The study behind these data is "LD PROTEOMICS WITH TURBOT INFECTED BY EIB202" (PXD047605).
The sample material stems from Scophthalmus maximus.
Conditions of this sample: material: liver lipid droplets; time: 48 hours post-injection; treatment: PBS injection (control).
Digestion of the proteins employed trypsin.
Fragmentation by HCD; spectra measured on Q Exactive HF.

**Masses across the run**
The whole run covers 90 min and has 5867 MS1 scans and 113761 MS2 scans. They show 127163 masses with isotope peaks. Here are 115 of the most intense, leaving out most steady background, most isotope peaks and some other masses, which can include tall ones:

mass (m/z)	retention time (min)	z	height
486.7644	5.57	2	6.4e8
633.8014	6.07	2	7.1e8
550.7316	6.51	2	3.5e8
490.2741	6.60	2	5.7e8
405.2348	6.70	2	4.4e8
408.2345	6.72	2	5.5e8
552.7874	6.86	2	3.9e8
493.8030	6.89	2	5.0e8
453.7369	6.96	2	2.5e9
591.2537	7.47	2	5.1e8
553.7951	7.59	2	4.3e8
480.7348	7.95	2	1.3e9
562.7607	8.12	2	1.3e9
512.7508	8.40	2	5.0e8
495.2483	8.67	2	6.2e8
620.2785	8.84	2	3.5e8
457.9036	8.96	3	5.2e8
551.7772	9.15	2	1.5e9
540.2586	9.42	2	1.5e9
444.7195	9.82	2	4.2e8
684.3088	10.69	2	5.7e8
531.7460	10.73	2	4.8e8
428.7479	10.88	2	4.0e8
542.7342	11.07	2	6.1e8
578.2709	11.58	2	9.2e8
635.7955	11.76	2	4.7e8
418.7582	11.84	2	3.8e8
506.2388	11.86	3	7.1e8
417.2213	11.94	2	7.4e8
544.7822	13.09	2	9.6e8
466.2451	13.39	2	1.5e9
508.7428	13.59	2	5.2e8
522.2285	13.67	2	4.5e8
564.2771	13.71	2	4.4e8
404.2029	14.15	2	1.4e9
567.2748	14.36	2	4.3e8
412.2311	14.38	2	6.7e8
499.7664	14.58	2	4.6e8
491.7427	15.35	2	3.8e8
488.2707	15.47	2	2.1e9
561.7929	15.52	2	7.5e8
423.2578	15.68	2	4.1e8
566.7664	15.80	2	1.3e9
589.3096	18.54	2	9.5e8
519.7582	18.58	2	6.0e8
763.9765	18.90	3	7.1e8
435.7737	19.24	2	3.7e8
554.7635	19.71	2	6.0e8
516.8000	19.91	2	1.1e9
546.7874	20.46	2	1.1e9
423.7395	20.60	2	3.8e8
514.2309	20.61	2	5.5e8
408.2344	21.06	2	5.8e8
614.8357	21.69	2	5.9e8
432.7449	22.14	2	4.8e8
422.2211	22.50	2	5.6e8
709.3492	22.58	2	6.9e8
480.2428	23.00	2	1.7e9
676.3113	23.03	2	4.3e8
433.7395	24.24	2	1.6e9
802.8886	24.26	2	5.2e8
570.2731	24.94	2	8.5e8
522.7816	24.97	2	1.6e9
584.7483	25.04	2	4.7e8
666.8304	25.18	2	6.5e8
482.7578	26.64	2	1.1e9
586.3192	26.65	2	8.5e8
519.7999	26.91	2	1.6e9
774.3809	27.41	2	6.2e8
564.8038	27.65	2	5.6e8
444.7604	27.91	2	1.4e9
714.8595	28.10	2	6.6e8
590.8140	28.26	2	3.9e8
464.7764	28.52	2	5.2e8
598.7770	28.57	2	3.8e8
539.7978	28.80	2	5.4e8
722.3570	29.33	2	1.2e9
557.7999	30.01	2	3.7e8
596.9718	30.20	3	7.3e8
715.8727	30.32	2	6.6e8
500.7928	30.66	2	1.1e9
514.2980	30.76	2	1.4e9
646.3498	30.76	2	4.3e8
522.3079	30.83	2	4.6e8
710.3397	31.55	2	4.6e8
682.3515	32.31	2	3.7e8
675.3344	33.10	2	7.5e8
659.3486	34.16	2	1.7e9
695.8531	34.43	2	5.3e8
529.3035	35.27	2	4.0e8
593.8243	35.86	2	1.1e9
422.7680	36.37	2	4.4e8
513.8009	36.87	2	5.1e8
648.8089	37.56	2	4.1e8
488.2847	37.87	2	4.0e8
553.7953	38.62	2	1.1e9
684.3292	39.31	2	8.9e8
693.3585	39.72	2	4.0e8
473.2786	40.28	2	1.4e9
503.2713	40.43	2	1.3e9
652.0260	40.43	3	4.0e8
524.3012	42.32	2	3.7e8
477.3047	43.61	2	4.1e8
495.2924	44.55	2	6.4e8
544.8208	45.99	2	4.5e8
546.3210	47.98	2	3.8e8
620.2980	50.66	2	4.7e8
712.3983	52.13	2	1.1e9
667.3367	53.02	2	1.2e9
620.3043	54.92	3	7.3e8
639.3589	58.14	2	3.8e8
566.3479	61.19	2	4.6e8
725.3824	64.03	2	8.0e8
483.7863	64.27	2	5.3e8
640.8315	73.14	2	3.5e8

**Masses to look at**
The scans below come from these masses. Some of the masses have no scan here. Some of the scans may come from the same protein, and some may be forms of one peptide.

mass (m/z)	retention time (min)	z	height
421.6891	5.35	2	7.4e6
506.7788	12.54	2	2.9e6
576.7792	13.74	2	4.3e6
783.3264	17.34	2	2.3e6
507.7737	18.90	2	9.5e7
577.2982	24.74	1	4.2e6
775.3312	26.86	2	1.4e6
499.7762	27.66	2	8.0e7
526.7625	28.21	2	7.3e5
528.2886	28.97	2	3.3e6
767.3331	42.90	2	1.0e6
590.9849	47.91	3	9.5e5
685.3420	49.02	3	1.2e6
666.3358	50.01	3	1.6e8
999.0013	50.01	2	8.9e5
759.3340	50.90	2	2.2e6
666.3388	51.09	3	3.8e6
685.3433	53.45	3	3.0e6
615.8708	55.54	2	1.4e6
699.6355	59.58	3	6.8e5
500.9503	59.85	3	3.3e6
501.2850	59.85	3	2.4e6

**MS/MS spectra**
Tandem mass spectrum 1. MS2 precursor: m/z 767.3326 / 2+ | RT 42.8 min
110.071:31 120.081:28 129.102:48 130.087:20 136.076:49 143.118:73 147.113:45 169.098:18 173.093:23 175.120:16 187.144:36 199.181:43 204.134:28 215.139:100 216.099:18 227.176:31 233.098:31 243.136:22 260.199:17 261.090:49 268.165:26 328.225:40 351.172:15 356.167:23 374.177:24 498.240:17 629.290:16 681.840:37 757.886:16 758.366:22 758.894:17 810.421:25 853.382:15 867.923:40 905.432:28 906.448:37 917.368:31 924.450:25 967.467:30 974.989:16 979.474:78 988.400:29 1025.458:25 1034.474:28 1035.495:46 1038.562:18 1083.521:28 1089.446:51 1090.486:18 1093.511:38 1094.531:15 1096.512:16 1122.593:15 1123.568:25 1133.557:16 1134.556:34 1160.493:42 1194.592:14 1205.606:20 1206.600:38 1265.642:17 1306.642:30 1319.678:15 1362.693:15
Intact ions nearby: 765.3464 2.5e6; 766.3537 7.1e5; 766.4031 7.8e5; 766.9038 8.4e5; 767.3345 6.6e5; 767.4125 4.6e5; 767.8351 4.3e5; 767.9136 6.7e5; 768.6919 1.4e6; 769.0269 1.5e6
Marked peaks: {"120.081": "immonium F", "129.102": "y1-H2O", "130.087": "y1-NH3", "147.113": "y1", "204.134": "y2", "233.098": "a2", "261.090": "b2", "351.172": "y3", "356.167": "b3-H2O", "374.177": "b3", "498.240": "y4", "629.290": "y5", "917.368": "y7", "988.400": "y8", "1025.458": "y9-CH4SO", "1089.446": "y9", "1160.493": "y10"}
Top candidate: EMLATAC[Carbamidomethyl]QMFM[Oxidation]GK
Conf.: firm

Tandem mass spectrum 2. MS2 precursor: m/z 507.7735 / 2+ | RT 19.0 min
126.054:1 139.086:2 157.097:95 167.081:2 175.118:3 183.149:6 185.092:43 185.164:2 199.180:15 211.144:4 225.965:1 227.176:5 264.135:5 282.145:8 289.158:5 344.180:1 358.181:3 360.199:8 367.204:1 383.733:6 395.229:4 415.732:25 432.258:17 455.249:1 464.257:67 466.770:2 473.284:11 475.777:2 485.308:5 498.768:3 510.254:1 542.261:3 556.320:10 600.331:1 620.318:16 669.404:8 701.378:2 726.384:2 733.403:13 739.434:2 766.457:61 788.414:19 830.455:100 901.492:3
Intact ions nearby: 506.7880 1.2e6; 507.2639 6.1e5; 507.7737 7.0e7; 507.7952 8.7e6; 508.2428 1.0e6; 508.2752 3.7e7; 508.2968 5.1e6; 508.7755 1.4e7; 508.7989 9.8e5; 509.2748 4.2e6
Marked peaks: {"157.097": "a2", "167.081": "b2-H2O", "175.118": "y1", "183.149": "internal PL-CO", "185.092": "b2", "211.144": "internal PL", "264.135": "b3-H2O", "282.145": "b3", "289.158": "y3", "358.181": "internal PLM[Oxidation]", "360.199": "y4", "367.204": "y7++", "383.733": "y8-CH4SO++", "395.229": "b4", "415.732": "y8++", "432.258": "y9-CH4SO++", "464.257": "y9++", "473.284": "y5", "475.777": "prec-CH4SO++", "498.768": "prec-H2O++", "542.261": "b5", "556.320": "y6-CH4SO", "620.318": "y6", "669.404": "y7-CH4SO", "726.384": "b7", "733.403": "y7", "766.457": "y8-CH4SO", "830.455": "y8"}
Top candidate: SPPLM[Oxidation]IAGGR
Conf.: firm
Likely co-fragmented peptide: LLSTDPVAAK [z=2] - b2 227.176, y5 485.308, y6 600.331, y7 701.378, y8 788.414, y9 901.492

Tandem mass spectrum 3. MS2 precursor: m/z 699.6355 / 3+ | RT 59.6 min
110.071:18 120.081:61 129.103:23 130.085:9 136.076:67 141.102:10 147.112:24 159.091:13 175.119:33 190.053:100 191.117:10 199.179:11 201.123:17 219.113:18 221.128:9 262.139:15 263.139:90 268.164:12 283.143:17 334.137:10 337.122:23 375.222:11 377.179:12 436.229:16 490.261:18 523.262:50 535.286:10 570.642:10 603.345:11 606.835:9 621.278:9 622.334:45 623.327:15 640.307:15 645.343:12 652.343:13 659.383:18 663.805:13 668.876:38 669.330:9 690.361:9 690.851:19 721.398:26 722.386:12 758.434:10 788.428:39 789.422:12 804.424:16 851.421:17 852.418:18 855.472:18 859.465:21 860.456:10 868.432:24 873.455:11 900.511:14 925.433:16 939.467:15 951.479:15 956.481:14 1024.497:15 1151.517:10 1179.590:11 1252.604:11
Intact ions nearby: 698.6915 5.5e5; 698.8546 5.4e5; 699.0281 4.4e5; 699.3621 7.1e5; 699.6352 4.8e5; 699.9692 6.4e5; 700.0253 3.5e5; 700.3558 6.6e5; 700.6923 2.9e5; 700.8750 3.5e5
Marked peaks: {"120.081": "immonium F", "136.076": "immonium Y", "175.119": "y1", "190.053": "b1", "262.139": "y5++", "337.122": "b2", "436.229": "y4", "523.262": "y5", "622.334": "y6", "640.307": "y12++", "721.398": "y7", "868.432": "y8", "939.467": "y9"}
Top candidate: [Acetyl]-M[Oxidation]FYTC[Carbamidomethyl]GPNEAM[Oxidation]VVSGFGR
Conf.: firm

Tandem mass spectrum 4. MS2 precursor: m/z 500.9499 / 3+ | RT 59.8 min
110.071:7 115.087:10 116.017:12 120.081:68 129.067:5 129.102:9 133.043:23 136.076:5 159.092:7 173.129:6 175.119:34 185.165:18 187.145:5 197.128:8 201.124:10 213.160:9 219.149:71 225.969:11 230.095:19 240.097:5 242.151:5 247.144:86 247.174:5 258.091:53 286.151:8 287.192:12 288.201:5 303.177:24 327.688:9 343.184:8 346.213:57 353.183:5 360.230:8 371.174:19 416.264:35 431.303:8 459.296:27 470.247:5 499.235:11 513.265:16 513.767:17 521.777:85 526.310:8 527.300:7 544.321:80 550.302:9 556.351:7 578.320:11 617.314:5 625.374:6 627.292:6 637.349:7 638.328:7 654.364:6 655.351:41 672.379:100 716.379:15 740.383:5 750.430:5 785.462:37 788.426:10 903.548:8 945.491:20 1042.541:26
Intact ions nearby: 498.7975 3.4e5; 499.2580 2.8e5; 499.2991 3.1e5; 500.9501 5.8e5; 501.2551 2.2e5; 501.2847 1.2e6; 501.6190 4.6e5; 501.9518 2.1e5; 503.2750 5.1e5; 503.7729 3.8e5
Marked peaks: {"120.081": "immonium F", "133.043": "immonium C(cam)", "175.119": "y1", "185.165": "internal VL-CO", "213.160": "internal VL", "219.149": "a2", "230.095": "internal PC[Carbamidomethyl]-CO", "242.151": "internal IQ", "247.144": "b2", "258.091": "internal PC[Carbamidomethyl]", "286.151": "y2-NH3", "303.177": "y2", "346.213": "b3", "360.230": "internal FVL", "371.174": "internal LPC[Carbamidomethyl]", "416.264": "y3", "431.303": "a4", "459.296": "b4", "499.235": "internal PC[Carbamidomethyl]IQ", "513.265": "y8-NH3++", "513.767": "y8-NH3++ M+1", "521.777": "y8++", "526.310": "y4-H2O", "544.321": "y4", "556.351": "b5", "578.320": "y9++", "627.292": "internal PC[Carbamidomethyl]IQQ", "655.351": "y5-NH3", "672.379": "y5", "716.379": "b6", "785.462": "y6", "945.491": "y7", "1042.541": "y8"}
Top candidate: VFVLPC[Carbamidomethyl]IQQIQR
Conf.: fair
Lower-ranked matches: VFVIPC[Carbamidomethyl]IQQIQR - speculative

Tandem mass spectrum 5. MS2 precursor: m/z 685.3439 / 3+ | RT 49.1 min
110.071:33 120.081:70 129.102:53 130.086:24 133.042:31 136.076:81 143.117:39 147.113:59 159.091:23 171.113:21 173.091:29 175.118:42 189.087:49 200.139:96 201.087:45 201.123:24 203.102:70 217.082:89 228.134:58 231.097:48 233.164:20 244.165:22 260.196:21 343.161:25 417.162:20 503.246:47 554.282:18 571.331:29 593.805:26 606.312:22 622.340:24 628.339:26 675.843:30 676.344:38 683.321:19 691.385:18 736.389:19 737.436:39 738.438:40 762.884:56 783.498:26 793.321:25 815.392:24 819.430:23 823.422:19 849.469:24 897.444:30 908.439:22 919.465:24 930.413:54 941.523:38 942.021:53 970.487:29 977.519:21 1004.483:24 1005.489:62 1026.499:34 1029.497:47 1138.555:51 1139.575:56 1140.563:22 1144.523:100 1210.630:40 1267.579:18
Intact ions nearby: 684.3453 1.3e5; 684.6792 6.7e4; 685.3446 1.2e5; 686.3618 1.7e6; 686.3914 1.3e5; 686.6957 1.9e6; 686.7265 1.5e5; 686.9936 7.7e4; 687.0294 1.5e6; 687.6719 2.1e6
Marked peaks: {"110.071": "immonium H", "175.118": "y1", "189.087": "a2", "217.082": "b2", "417.162": "b4", "554.282": "y4", "683.321": "y5", "762.884": "y13++", "819.430": "y14++", "897.444": "y7", "919.465": "y16++", "1026.499": "y8", "1139.575": "y9", "1140.563": "b11-NH3", "1210.630": "y10"}
Top candidate: SEAEISNIALETLEGH[Carbamidomethyl]QR
Conf.: fair

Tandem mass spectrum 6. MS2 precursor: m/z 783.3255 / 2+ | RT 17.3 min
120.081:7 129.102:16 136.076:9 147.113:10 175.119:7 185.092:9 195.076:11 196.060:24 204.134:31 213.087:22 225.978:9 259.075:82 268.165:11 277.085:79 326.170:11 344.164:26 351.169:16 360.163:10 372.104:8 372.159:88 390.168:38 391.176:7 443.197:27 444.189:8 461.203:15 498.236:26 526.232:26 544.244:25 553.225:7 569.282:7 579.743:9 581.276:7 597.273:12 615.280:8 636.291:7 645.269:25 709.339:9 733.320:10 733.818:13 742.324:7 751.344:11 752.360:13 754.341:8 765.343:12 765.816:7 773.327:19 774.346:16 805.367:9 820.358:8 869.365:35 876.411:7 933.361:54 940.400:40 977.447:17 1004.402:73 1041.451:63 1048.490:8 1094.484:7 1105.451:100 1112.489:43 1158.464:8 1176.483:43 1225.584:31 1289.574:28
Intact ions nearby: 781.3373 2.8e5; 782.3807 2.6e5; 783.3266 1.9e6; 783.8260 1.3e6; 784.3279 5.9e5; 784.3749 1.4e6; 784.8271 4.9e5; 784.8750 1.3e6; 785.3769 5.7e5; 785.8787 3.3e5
Marked peaks: {"120.081": "immonium F", "129.102": "y1-H2O", "147.113": "y1", "204.134": "y2", "213.087": "b2-CH4SO", "259.075": "b2-H2O", "277.085": "b2", "326.170": "b3-CH4SO", "372.159": "b3-H2O", "390.168": "b3", "443.197": "b4-H2O", "461.203": "b4", "544.244": "b5-H2O", "553.225": "y9++", "579.743": "y10-H2O++", "615.280": "b6-H2O", "636.291": "y11-H2O++", "645.269": "y5", "773.327": "y6", "933.361": "y7", "1004.402": "y8", "1105.451": "y9", "1158.464": "y10-H2O", "1176.483": "y10", "1289.574": "y11"}
Top candidate: EM[Oxidation]LATAC[Carbamidomethyl]QMFM[Dioxidation]GK
Conf.: tentative
Lower-ranked matches: EM[Oxidation]LATAC[Carbamidomethyl]QM[Dioxidation]FMGK - tentative

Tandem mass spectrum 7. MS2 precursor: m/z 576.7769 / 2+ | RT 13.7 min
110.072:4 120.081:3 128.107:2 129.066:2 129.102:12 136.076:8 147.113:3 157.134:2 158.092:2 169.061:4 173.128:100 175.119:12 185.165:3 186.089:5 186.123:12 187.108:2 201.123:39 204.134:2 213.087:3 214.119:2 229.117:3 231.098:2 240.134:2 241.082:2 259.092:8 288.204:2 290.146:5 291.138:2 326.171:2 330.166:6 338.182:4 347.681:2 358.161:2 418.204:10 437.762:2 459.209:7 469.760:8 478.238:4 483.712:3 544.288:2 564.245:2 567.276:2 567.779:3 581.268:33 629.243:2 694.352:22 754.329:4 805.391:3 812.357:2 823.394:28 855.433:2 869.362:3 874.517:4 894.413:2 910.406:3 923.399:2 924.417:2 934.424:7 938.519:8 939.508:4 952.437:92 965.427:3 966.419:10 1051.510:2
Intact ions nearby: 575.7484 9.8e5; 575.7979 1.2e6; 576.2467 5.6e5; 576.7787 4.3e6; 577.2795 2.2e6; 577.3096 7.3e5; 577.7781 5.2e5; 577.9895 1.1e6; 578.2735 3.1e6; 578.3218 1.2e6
Marked peaks: {"136.076": "immonium Y", "158.092": "y1-NH3", "173.128": "a2", "175.119": "y1", "201.123": "b2", "229.117": "internal VE", "231.098": "internal EE-CO", "241.082": "internal EE-H2O", "259.092": "internal EE", "290.146": "y2", "291.138": "y4++", "330.166": "b3", "347.681": "y5++", "358.161": "internal VEE", "418.204": "y3", "459.209": "b4", "564.245": "y4-NH3", "567.779": "prec-H2O++", "581.268": "y4", "694.352": "y5", "805.391": "y6-H2O", "823.394": "y6", "934.424": "y7-H2O", "952.437": "y7", "1051.510": "y8"}
Top candidate: TVEEIYQDR
Conf.: good

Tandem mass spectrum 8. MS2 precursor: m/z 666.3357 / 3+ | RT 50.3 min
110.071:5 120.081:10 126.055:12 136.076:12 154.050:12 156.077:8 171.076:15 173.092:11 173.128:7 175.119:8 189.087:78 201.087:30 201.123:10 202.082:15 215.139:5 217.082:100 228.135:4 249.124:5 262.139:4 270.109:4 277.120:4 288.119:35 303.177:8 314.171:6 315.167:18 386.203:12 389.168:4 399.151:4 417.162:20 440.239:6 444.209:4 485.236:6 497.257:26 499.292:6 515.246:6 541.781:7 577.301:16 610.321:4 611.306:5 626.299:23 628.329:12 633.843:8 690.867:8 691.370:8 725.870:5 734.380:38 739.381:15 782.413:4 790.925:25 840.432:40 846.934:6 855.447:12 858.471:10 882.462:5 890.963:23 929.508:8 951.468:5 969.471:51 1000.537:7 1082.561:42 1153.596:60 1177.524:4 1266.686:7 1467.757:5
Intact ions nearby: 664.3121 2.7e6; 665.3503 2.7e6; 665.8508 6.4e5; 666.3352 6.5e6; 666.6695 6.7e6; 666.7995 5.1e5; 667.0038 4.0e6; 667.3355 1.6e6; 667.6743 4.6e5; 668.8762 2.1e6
Marked peaks: {"110.071": "immonium H", "173.092": "internal EA-CO", "173.128": "internal IS-CO", "175.119": "y1", "189.087": "a2", "201.087": "internal EA", "201.123": "internal IS", "202.082": "internal SN", "215.139": "internal TL", "217.082": "b2", "228.135": "internal NI", "270.109": "b3-H2O", "288.119": "b3", "303.177": "y2", "314.171": "internal AEI", "315.167": "internal ISN", "386.203": "internal SNIA", "389.168": "a4", "399.151": "b4-H2O", "417.162": "b4", "440.239": "y3", "444.209": "internal EISN", "485.236": "y8++", "497.257": "y4", "541.781": "y9++", "577.301": "y10++", "626.299": "y5", "633.843": "y11++", "690.867": "y12++", "691.370": "y12++ M+1", "725.870": "y13-NH3++", "734.380": "y13++", "739.381": "y6", "782.413": "y14-NH3++", "790.925": "y14++", "840.432": "y7", "846.934": "y15-NH3++", "855.447": "y15++", "890.963": "y16++", "951.468": "y8-H2O", "969.471": "y8", "1082.561": "y9", "1153.596": "y10", "1266.686": "y11", "1467.757": "y13"}
Top candidate: SEAEISNIALETLEGHQR
Conf.: firm

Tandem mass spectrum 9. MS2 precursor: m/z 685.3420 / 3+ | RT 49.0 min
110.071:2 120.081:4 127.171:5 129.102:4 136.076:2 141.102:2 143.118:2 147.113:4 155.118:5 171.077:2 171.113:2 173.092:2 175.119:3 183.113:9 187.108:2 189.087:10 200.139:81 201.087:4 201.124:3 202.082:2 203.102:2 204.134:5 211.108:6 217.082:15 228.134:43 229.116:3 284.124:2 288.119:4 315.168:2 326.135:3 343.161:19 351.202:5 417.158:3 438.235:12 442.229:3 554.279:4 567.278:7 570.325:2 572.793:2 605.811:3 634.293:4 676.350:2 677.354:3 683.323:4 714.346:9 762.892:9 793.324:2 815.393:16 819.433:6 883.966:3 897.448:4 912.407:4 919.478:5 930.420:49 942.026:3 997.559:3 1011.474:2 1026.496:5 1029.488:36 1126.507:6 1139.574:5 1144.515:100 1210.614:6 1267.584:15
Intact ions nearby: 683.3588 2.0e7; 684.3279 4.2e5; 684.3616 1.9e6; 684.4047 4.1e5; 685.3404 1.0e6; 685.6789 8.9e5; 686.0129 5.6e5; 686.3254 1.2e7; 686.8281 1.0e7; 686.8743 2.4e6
Relative to scan 8, this peptide measures about 57.02 Da heavier. The peaks in common include scan 8's b2, b3, b4 and y1. Moved by the same mass: scan 8's y4 to 554.279, y5 to 683.323, y7 to 897.448, y8 to 1026.496, y9 to 1139.574.
Marked peaks: {"110.071": "immonium H", "175.119": "y1", "189.087": "a2", "217.082": "b2", "288.119": "b3", "417.158": "b4", "554.279": "y4", "605.811": "y10++", "683.323": "y5", "762.892": "y13++", "819.433": "y14++", "883.966": "y15++", "897.448": "y7", "919.478": "y16++", "1026.496": "y8", "1139.574": "y9", "1210.614": "y10"}
Top candidate: SEAEISNIALETLEGH[Carbamidomethyl]QR
Conf.: fair

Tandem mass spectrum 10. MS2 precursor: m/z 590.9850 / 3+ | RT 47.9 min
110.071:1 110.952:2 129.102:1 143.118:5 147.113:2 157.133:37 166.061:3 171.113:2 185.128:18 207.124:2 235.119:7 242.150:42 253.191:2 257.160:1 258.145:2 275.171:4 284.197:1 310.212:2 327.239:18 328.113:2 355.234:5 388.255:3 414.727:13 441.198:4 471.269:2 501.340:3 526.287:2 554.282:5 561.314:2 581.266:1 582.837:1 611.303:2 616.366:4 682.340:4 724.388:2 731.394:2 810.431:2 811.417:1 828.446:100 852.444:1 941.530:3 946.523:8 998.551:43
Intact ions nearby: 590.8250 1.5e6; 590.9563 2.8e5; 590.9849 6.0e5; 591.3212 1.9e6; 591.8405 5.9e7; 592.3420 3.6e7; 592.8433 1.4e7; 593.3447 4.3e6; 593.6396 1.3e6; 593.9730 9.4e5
Marked peaks: {"110.071": "immonium H", "129.102": "y1-H2O", "147.113": "y1", "257.160": "y2-H2O", "258.145": "y2-NH3", "275.171": "y2", "388.255": "y3", "501.340": "y4", "616.366": "y5", "731.394": "y6"}
Top candidate: DFGKHLLEVDDLLQK with an M+1 precursor
Conf.: good

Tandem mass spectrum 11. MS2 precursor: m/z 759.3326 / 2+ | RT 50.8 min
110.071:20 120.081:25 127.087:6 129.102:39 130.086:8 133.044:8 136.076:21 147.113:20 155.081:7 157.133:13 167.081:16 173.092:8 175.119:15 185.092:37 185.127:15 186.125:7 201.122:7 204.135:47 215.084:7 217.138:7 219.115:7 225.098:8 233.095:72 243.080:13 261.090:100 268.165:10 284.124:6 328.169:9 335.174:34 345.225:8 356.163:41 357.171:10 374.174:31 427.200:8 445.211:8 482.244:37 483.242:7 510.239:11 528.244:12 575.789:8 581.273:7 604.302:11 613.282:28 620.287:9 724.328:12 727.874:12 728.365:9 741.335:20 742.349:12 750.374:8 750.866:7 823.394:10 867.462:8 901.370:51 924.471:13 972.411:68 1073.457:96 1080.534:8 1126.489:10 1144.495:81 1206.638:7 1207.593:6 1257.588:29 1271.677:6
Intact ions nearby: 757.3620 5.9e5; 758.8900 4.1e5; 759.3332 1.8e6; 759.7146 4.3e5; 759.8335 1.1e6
Compared with scan 1, this peptide measures about 16.00 Da lighter. The peaks in common include scan 1's b2, b3, y1 and y2. Shifted by that mass: that scan's y3 to 335.174, y4 to 482.244, y5 to 613.282, y7 to 901.370, y8 to 972.411.
Marked peaks: {"120.081": "immonium F", "129.102": "y1-H2O", "130.086": "y1-NH3", "133.044": "immonium C(cam)", "147.113": "y1", "155.081": "internal AT-H2O", "157.133": "internal LA-CO", "173.092": "internal AT", "185.127": "internal LA", "186.125": "y2-H2O", "204.135": "y2", "233.095": "a2", "243.080": "b2-H2O", "261.090": "b2", "335.174": "y3", "356.163": "b3-H2O", "374.174": "b3", "427.200": "b4-H2O", "445.211": "b4", "482.244": "y4", "528.244": "b5-H2O", "613.282": "y5", "620.287": "y11-H2O++", "741.335": "y6", "901.370": "y7", "972.411": "y8", "1073.457": "y9", "1126.489": "y10-H2O", "1144.495": "y10", "1257.588": "y11"}
Top candidate: EMLATAC[Carbamidomethyl]QMFMGK
Conf.: firm

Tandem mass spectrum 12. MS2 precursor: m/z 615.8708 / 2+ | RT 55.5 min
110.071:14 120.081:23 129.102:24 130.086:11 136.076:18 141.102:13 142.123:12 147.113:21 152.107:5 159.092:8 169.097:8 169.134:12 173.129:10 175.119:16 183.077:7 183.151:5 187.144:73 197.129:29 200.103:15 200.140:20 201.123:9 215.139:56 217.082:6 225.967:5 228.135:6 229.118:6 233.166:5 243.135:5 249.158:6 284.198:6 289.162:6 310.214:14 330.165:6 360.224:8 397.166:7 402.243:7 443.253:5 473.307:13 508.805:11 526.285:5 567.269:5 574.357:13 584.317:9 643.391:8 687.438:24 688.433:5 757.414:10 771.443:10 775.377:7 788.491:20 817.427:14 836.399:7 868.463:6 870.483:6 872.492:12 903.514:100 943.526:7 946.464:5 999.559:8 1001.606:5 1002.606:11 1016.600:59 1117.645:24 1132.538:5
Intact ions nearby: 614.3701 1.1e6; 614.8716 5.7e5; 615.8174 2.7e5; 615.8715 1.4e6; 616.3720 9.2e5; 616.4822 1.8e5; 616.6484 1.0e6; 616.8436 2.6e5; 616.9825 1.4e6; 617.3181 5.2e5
Marked peaks: {"129.102": "y1-H2O", "130.086": "y1-NH3", "147.113": "y1", "187.144": "a2", "197.129": "b2-H2O", "200.140": "internal LN-CO", "201.123": "internal LN[Deamidated]-CO", "215.139": "b2", "217.082": "internal N[Deamidated]T", "228.135": "internal LN", "229.118": "internal LN[Deamidated]", "310.214": "b3-H2O", "330.165": "internal TLN[Deamidated]", "360.224": "y3", "443.253": "b4", "473.307": "y4", "508.805": "y9++", "526.285": "b5-H2O", "574.357": "y5", "687.438": "y6", "788.491": "y7", "903.514": "y8", "1016.600": "y9", "1117.645": "y10"}
Top candidate: ITLN[Deamidated]TLTLNVK
Conf.: firm

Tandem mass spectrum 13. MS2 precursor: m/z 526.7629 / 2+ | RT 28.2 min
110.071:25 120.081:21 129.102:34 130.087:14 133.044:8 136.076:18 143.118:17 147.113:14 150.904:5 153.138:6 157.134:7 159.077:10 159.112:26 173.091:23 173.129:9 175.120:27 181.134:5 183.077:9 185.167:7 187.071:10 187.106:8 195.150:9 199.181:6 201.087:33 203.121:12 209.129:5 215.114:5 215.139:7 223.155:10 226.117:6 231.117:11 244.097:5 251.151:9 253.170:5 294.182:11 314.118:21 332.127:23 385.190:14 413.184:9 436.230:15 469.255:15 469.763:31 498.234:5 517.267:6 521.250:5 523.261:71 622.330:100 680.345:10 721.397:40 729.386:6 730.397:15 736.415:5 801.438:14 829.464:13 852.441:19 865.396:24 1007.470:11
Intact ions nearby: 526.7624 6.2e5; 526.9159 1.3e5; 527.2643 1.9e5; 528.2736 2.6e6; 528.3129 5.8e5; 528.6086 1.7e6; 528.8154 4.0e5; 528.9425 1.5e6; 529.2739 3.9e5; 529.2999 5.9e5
Relative to scan 3, the neutral mass is about 1044.37 Da lighter. Recurring here: that scan's y1, y4, y5, y6 and y7.
Marked peaks: {"120.081": "immonium F", "159.112": "internal VS-CO", "173.091": "a2", "175.120": "y1", "183.077": "b2-H2O", "187.106": "internal VS", "201.087": "b2", "203.121": "internal MV-CO", "215.114": "y2-NH3", "231.117": "internal MV", "314.118": "b3-H2O", "332.127": "b3", "413.184": "b4-H2O", "436.230": "y4", "523.261": "y5", "622.330": "y6", "721.397": "y7", "852.441": "y8"}
Top candidate: EAMVVSGFGR
Conf.: firm

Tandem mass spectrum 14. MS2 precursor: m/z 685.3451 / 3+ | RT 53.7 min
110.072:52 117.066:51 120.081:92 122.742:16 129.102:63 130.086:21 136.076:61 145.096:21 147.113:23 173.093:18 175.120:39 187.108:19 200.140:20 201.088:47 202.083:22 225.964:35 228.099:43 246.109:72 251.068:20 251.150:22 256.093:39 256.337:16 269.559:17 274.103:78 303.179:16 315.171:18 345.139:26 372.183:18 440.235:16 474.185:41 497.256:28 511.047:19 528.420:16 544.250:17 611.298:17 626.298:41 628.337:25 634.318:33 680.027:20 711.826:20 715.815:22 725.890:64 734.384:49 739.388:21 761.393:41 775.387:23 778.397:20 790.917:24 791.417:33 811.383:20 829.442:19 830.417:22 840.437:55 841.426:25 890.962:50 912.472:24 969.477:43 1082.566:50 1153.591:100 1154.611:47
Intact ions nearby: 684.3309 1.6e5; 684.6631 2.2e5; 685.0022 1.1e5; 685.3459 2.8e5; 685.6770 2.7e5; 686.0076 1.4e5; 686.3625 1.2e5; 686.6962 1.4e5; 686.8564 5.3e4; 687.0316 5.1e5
Relative to scan 8, this peptide measures about 57.03 Da heavier. Shared peaks include scan 8's y6, y7, y8, y9, y10, y13++, y14++ and y16++. Moved by the same mass: scan 8's b2 to 274.103, b3 to 345.139, b4 to 474.185.
Marked peaks: {"110.072": "immonium H", "117.066": "a1", "173.093": "internal EA-CO", "175.120": "y1", "201.088": "internal EA", "202.083": "internal SN", "246.109": "a2", "256.093": "b2-H2O", "274.103": "b2", "303.179": "y2", "345.139": "b3", "440.235": "y3", "474.185": "b4", "497.256": "y4", "626.298": "y5", "734.384": "y13++", "739.388": "y6", "790.917": "y14++", "791.417": "y14++ M+1", "840.437": "y7", "890.962": "y16++", "969.477": "y8", "1082.566": "y9", "1153.591": "y10"}
Top candidate: [Carbamidomethyl]-SEAEISNIALETLEGHQR
Conf.: fair

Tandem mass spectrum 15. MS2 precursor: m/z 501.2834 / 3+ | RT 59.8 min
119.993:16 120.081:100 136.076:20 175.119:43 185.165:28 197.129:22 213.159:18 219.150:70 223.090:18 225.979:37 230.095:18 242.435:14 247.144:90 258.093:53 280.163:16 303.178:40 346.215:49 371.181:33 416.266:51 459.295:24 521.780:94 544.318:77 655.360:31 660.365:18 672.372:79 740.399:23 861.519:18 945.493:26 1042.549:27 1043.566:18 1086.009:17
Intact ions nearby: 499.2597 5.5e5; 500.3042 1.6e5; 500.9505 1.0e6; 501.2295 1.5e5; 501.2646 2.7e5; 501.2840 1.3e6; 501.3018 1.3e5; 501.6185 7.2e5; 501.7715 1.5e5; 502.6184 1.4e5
Marked peaks: {"120.081": "immonium F", "175.119": "y1", "185.165": "internal VL-CO", "213.159": "internal VL", "219.150": "a2", "230.095": "internal PC[Carbamidomethyl]-CO", "247.144": "b2", "258.093": "internal PC[Carbamidomethyl]", "303.178": "y2", "346.215": "b3", "416.266": "y3", "459.295": "b4", "521.780": "y8++", "544.318": "y4", "655.360": "y5-NH3", "672.372": "y5", "945.493": "y7", "1042.549": "y8"}
Top candidate: VFVLPC[Carbamidomethyl]IQQIQR with an M+1 precursor
Conf.: good
Lower-ranked matches: VFVIPC[Carbamidomethyl]IQQIQR with an M+1 precursor - speculative

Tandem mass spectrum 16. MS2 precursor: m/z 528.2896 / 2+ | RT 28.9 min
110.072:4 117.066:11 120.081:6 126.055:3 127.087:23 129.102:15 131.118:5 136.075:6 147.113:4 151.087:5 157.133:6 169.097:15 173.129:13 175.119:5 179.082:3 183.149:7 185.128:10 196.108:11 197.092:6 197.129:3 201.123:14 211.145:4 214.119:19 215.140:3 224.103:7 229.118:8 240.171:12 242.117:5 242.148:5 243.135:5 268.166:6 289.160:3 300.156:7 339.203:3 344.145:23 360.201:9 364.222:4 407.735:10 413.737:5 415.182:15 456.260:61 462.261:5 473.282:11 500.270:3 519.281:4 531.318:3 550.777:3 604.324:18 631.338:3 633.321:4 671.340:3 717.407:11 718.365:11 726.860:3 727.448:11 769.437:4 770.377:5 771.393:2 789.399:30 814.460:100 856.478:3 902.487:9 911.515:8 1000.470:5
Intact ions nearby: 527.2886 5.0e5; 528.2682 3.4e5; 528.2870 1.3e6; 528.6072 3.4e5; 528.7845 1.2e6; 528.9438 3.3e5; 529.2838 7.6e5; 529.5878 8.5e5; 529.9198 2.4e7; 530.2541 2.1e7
Compared with scan 2, the neutral mass is about 41.03 Da heavier. Recurring here: that scan's y1, y3, y4 and y5.
Marked peaks: {"117.066": "a1", "157.133": "internal IA-CO", "175.119": "y1", "183.149": "internal PL-CO", "185.128": "internal IA", "211.145": "internal PL", "214.119": "a2", "224.103": "b2-H2O", "242.117": "b2", "242.148": "internal IAG", "289.160": "y3", "360.201": "y4", "407.735": "y8++", "456.260": "y9++", "473.282": "y5", "519.281": "prec-H2O++", "604.324": "y6", "717.407": "y7", "814.460": "y8", "911.515": "y9"}
Top candidate: [Carbamidomethyl]-SPPLMIAGGR
Conf.: good

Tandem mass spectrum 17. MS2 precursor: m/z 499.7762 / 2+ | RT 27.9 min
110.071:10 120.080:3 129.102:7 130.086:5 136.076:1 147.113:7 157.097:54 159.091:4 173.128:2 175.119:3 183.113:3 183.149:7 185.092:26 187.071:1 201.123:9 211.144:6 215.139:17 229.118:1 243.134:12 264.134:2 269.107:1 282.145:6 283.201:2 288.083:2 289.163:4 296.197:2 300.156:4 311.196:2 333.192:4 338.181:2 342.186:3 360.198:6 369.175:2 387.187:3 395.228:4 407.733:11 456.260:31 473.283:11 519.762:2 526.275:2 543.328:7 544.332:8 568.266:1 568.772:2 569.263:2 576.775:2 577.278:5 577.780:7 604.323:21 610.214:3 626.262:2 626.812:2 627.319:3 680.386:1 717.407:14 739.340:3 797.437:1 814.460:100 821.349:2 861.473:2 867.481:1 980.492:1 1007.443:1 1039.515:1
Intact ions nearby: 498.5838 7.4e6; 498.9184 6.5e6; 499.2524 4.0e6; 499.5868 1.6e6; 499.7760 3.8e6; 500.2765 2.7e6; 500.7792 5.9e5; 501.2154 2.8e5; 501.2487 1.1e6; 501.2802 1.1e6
Against scan 16, the neutral mass is about 57.03 Da lighter. The peaks in common include that scan's y3, y4, y5, y6, y7, y8, y8++ and y9++. Shifted by that mass: that scan's b2 to 185.092.
Marked peaks: {"157.097": "a2", "175.119": "y1", "183.149": "internal PL-CO", "185.092": "b2", "211.144": "internal PL", "264.134": "b3-H2O", "282.145": "b3", "289.163": "y3", "342.186": "y4-H2O", "360.198": "y4", "395.228": "b4", "407.733": "y8++", "456.260": "y9++", "473.283": "y5", "526.275": "b5", "604.323": "y6", "717.407": "y7", "797.437": "y8-NH3", "814.460": "y8"}
Top candidate: SPPLMIAGGR
Conf.: firm

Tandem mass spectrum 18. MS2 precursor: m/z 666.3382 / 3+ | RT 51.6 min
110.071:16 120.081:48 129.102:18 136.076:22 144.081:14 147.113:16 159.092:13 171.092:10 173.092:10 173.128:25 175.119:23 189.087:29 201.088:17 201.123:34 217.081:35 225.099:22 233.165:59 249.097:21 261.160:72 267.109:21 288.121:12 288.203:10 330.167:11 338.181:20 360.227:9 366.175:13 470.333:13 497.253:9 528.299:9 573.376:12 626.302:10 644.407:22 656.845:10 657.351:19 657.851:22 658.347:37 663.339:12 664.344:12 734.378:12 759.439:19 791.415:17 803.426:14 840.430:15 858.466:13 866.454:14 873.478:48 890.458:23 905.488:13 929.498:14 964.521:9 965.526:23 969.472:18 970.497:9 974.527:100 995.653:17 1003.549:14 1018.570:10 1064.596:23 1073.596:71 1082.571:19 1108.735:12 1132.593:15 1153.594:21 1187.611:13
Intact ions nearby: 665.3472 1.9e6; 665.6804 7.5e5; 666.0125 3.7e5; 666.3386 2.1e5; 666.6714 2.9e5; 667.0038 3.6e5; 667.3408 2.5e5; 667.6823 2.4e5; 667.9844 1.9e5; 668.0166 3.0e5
Same precursor as scan 8. Shared peaks include that scan's y1, y4, y5, y7, y8, y9, y10 and y13++.
Marked peaks: {"110.071": "immonium H", "175.119": "y1", "189.087": "a2", "217.081": "b2", "288.121": "b3", "497.253": "y4", "626.302": "y5", "734.378": "y13++", "840.430": "y7", "969.472": "y8", "1082.571": "y9", "1153.594": "y10"}
Top candidate: SEAEISNIALETLEGHQR
Conf.: firm

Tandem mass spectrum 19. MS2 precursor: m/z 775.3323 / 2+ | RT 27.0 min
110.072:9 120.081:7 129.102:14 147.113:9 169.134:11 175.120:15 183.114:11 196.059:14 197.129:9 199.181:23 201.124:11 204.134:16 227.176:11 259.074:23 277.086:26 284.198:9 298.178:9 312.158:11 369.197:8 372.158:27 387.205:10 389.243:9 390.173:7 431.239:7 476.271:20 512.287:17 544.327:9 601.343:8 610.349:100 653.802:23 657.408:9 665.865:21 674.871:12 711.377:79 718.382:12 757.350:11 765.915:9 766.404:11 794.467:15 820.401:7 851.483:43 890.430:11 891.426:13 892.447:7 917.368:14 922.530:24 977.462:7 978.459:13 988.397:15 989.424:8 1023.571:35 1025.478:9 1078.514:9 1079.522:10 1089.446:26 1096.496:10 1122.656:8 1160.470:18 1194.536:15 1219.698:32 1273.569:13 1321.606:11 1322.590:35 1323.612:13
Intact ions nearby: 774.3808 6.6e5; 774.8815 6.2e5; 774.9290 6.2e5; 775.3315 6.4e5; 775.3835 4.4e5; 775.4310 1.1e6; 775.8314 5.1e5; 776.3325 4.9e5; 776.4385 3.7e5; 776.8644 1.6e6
Marked peaks: {"120.081": "immonium F", "129.102": "y1-H2O", "147.113": "y1", "204.134": "y2", "259.074": "b2-H2O", "277.086": "b2", "372.158": "b3-H2O", "390.173": "b3", "757.350": "y6", "917.368": "y7", "988.397": "y8", "1089.446": "y9", "1096.496": "y10-CH4SO", "1160.470": "y10", "1273.569": "y11"}
Top candidate: EM[Oxidation]LATAC[Carbamidomethyl]QM[Oxidation]FMGK
Conf.: tentative
Lower-ranked matches: EM[Oxidation]LATAC[Carbamidomethyl]QMFM[Oxidation]GK - tentative

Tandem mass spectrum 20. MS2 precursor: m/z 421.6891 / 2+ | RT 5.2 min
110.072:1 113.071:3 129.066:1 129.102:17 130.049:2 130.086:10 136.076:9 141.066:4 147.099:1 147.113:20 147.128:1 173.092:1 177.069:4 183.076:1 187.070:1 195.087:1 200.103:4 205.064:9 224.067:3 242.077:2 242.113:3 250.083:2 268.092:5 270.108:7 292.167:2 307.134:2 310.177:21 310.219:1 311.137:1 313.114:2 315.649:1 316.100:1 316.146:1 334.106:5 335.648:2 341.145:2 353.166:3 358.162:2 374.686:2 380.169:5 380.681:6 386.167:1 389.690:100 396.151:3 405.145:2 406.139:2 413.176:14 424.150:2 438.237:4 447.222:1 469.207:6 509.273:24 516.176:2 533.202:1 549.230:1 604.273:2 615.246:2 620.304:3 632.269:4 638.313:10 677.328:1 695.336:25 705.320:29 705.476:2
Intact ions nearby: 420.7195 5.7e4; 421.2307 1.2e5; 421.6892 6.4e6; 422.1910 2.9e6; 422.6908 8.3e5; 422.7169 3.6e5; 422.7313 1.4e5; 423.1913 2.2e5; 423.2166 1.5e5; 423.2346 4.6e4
Marked peaks: {"129.102": "y1-H2O", "130.086": "y1-NH3", "136.076": "immonium Y", "141.066": "b2-CH4SO", "147.113": "y1", "177.069": "a2", "187.070": "internal GE", "200.103": "internal AQ", "205.064": "b2", "270.108": "b3-CH4SO", "292.167": "y2-H2O", "310.177": "y2", "316.100": "b3-H2O", "334.106": "b3", "341.145": "b4-CH4SO", "386.167": "internal GEAQ", "389.690": "prec-CH4SO++", "405.145": "b4", "413.176": "prec-NH3++", "438.237": "y3", "469.207": "b5-CH4SO", "509.273": "y4", "516.176": "b5-NH3", "533.202": "b5", "620.304": "y5-H2O", "632.269": "b6-CH4SO", "638.313": "y5", "677.328": "y6-H2O", "695.336": "y6"}
Top candidate: M[Oxidation]GEAQYK
Conf.: firm

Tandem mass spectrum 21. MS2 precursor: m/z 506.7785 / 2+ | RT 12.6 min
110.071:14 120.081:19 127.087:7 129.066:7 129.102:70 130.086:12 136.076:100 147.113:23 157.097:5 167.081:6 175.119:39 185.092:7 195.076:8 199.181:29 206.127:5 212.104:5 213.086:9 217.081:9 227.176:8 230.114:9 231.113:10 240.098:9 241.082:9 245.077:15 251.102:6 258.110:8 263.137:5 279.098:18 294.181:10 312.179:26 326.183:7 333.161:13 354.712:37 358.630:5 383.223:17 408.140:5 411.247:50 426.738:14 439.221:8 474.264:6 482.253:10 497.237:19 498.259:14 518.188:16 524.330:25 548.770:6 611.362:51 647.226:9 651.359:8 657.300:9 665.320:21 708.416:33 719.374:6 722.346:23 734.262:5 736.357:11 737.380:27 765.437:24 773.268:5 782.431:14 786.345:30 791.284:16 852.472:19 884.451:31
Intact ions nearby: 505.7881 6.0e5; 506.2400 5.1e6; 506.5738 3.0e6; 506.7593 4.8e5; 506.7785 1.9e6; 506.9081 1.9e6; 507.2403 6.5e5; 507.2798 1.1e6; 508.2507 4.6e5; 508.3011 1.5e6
Marked peaks: {"120.081": "immonium F", "129.102": "y1-H2O", "130.086": "y1-NH3", "147.113": "y1", "294.181": "y2", "498.259": "prec-NH3++", "719.374": "b6", "737.380": "y6", "884.451": "y7"}
Top candidate: KFSEQVFK
Conf.: good
Likely co-fragmented peptide: QEYDESGPSIVHR [z=3] - y1 175.119, b2 258.110, y2 312.179, y3 411.247, y4 524.330, y5 611.362, y6 708.416, y7 765.437, y8 852.472

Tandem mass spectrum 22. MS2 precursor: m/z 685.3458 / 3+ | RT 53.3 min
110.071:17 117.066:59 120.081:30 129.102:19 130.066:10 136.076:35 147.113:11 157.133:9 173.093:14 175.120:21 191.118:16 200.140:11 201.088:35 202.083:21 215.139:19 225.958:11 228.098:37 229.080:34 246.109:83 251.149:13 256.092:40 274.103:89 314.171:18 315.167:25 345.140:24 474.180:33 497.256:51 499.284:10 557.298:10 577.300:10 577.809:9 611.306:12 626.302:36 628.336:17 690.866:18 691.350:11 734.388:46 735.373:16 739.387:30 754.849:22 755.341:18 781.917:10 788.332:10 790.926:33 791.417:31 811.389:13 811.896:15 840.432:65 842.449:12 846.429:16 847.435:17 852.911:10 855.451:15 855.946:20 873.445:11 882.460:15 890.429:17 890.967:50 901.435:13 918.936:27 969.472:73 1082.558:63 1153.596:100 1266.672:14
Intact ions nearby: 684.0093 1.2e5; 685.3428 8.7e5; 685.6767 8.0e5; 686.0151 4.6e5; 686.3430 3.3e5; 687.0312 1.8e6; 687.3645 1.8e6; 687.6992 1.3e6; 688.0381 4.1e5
Against scan 18, this peptide measures about 57.02 Da heavier. The peaks in common include scan 18's y1, y4, y5, y7, y8, y9, y10 and y13++. Moved by the same mass: scan 18's b2 to 274.103, b3 to 345.140.
Marked peaks: {"110.071": "immonium H", "117.066": "a1", "173.093": "internal EA-CO", "175.120": "y1", "201.088": "internal EA", "202.083": "internal SN", "215.139": "internal TL", "246.109": "a2", "256.092": "b2-H2O", "274.103": "b2", "314.171": "internal AEI", "315.167": "internal ISN", "345.140": "b3", "474.180": "b4", "497.256": "y4", "577.300": "y10++", "626.302": "y5", "690.866": "y12++", "734.388": "y13++", "739.387": "y6", "781.917": "y14-H2O++", "788.332": "b7", "790.926": "y14++", "840.432": "y7", "846.429": "y15-H2O++", "855.451": "y15++", "855.946": "y15++ M+1", "882.460": "y16-NH3++", "890.967": "y16++", "901.435": "b8", "969.472": "y8", "1082.558": "y9", "1153.596": "y10", "1266.672": "y11"}
Top candidate: [Carbamidomethyl]-SEAEISNIALETLEGHQR
Conf.: fair

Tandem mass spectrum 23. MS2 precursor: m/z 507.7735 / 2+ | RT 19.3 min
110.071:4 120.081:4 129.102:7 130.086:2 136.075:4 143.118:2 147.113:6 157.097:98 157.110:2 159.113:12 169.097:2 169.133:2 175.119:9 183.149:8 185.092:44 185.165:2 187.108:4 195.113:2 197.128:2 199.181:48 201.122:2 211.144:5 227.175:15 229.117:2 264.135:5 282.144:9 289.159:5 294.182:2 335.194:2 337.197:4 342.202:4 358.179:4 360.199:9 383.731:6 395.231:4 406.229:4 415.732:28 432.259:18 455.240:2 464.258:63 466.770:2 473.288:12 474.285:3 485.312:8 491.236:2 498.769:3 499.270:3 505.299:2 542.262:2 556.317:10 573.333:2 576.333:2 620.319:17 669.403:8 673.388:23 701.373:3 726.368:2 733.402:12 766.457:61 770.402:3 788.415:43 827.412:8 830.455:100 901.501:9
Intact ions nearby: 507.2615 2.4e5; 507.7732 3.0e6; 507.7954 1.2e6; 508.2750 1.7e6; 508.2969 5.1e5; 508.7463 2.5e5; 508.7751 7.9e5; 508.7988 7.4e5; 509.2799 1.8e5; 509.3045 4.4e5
Same precursor as scan 2 and at about the same time. Recurring here: scan 2's y3, y4, y5, y6, y7, y8, y8++ and y9++.
Marked peaks: {"157.097": "a2", "157.110": "y1-H2O", "175.119": "y1", "183.149": "internal PL-CO", "185.092": "b2", "195.113": "internal PP", "211.144": "internal PL", "264.135": "b3-H2O", "282.144": "b3", "289.159": "y3", "358.179": "internal PLM[Oxidation]", "360.199": "y4", "383.731": "y8-CH4SO++", "395.231": "b4", "415.732": "y8++", "432.259": "y9-CH4SO++", "464.258": "y9++", "473.288": "y5", "498.769": "prec-H2O++", "499.270": "prec-H2O++ M+1", "542.262": "b5", "556.317": "y6-CH4SO", "620.319": "y6", "669.403": "y7-CH4SO", "733.402": "y7", "766.457": "y8-CH4SO", "830.455": "y8"}
Top candidate: SPPLM[Oxidation]IAGGR
Conf.: firm

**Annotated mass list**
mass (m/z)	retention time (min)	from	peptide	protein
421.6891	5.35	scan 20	M[Oxidation]GEAQYK	flot1b
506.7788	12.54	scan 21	KFSEQVFK	flot1b
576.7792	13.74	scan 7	TVEEIYQDR	flot1b
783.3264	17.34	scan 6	EM[Oxidation]LATAC[Carbamidomethyl]QMFM[Dioxidation]GK (site uncertain)	flot1b
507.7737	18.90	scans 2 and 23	SPPLM[Oxidation]IAGGR	flot1b
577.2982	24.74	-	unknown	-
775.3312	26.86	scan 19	EM[Oxidation]LATAC[Carbamidomethyl]QM[Oxidation]FMGK (site uncertain)	flot1b
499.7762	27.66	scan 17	SPPLMIAGGR	flot1b
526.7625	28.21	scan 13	EAMVVSGFGR	flot1b
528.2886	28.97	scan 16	[Carbamidomethyl]-SPPLMIAGGR	flot1b
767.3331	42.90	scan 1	EMLATAC[Carbamidomethyl]QMFM[Oxidation]GK	flot1b
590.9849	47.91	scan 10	DFGKHLLEVDDLLQK with an M+1 precursor	-
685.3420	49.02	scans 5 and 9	SEAEISNIALETLEGH[Carbamidomethyl]QR (uncertain)	flot1b, if the peptide is right
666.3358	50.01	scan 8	SEAEISNIALETLEGHQR	flot1b
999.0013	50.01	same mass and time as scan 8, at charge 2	SEAEISNIALETLEGHQR	flot1b
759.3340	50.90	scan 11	EMLATAC[Carbamidomethyl]QMFMGK	flot1b
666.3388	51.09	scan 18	SEAEISNIALETLEGHQR	flot1b
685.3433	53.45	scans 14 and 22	[Carbamidomethyl]-SEAEISNIALETLEGHQR (uncertain)	flot1b, if the peptide is right
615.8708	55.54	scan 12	ITLN[Deamidated]TLTLNVK	flot1b
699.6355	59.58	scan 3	[Acetyl]-M[Oxidation]FYTC[Carbamidomethyl]GPNEAM[Oxidation]VVSGFGR	flot1b
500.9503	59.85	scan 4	VFVLPC[Carbamidomethyl]IQQIQR (I or L uncertain)	flot1b
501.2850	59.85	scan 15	VFVLPC[Carbamidomethyl]IQQIQR with an M+1 precursor	flot1b

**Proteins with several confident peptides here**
- Scans 1, 2, 3, 4, 6, 7, 8, 11, 12, 13, 15, 16, 17, 18, 19, 20, 21 and 23: 10 peptides of Flotillin (flot1b, A0A2U9AXL7). These scans cover residues 1-51, 79-109, 116-124, 126-133 and 178-184 of its 427 residues. Scans 5, 9, 14 and 22 may belong here too.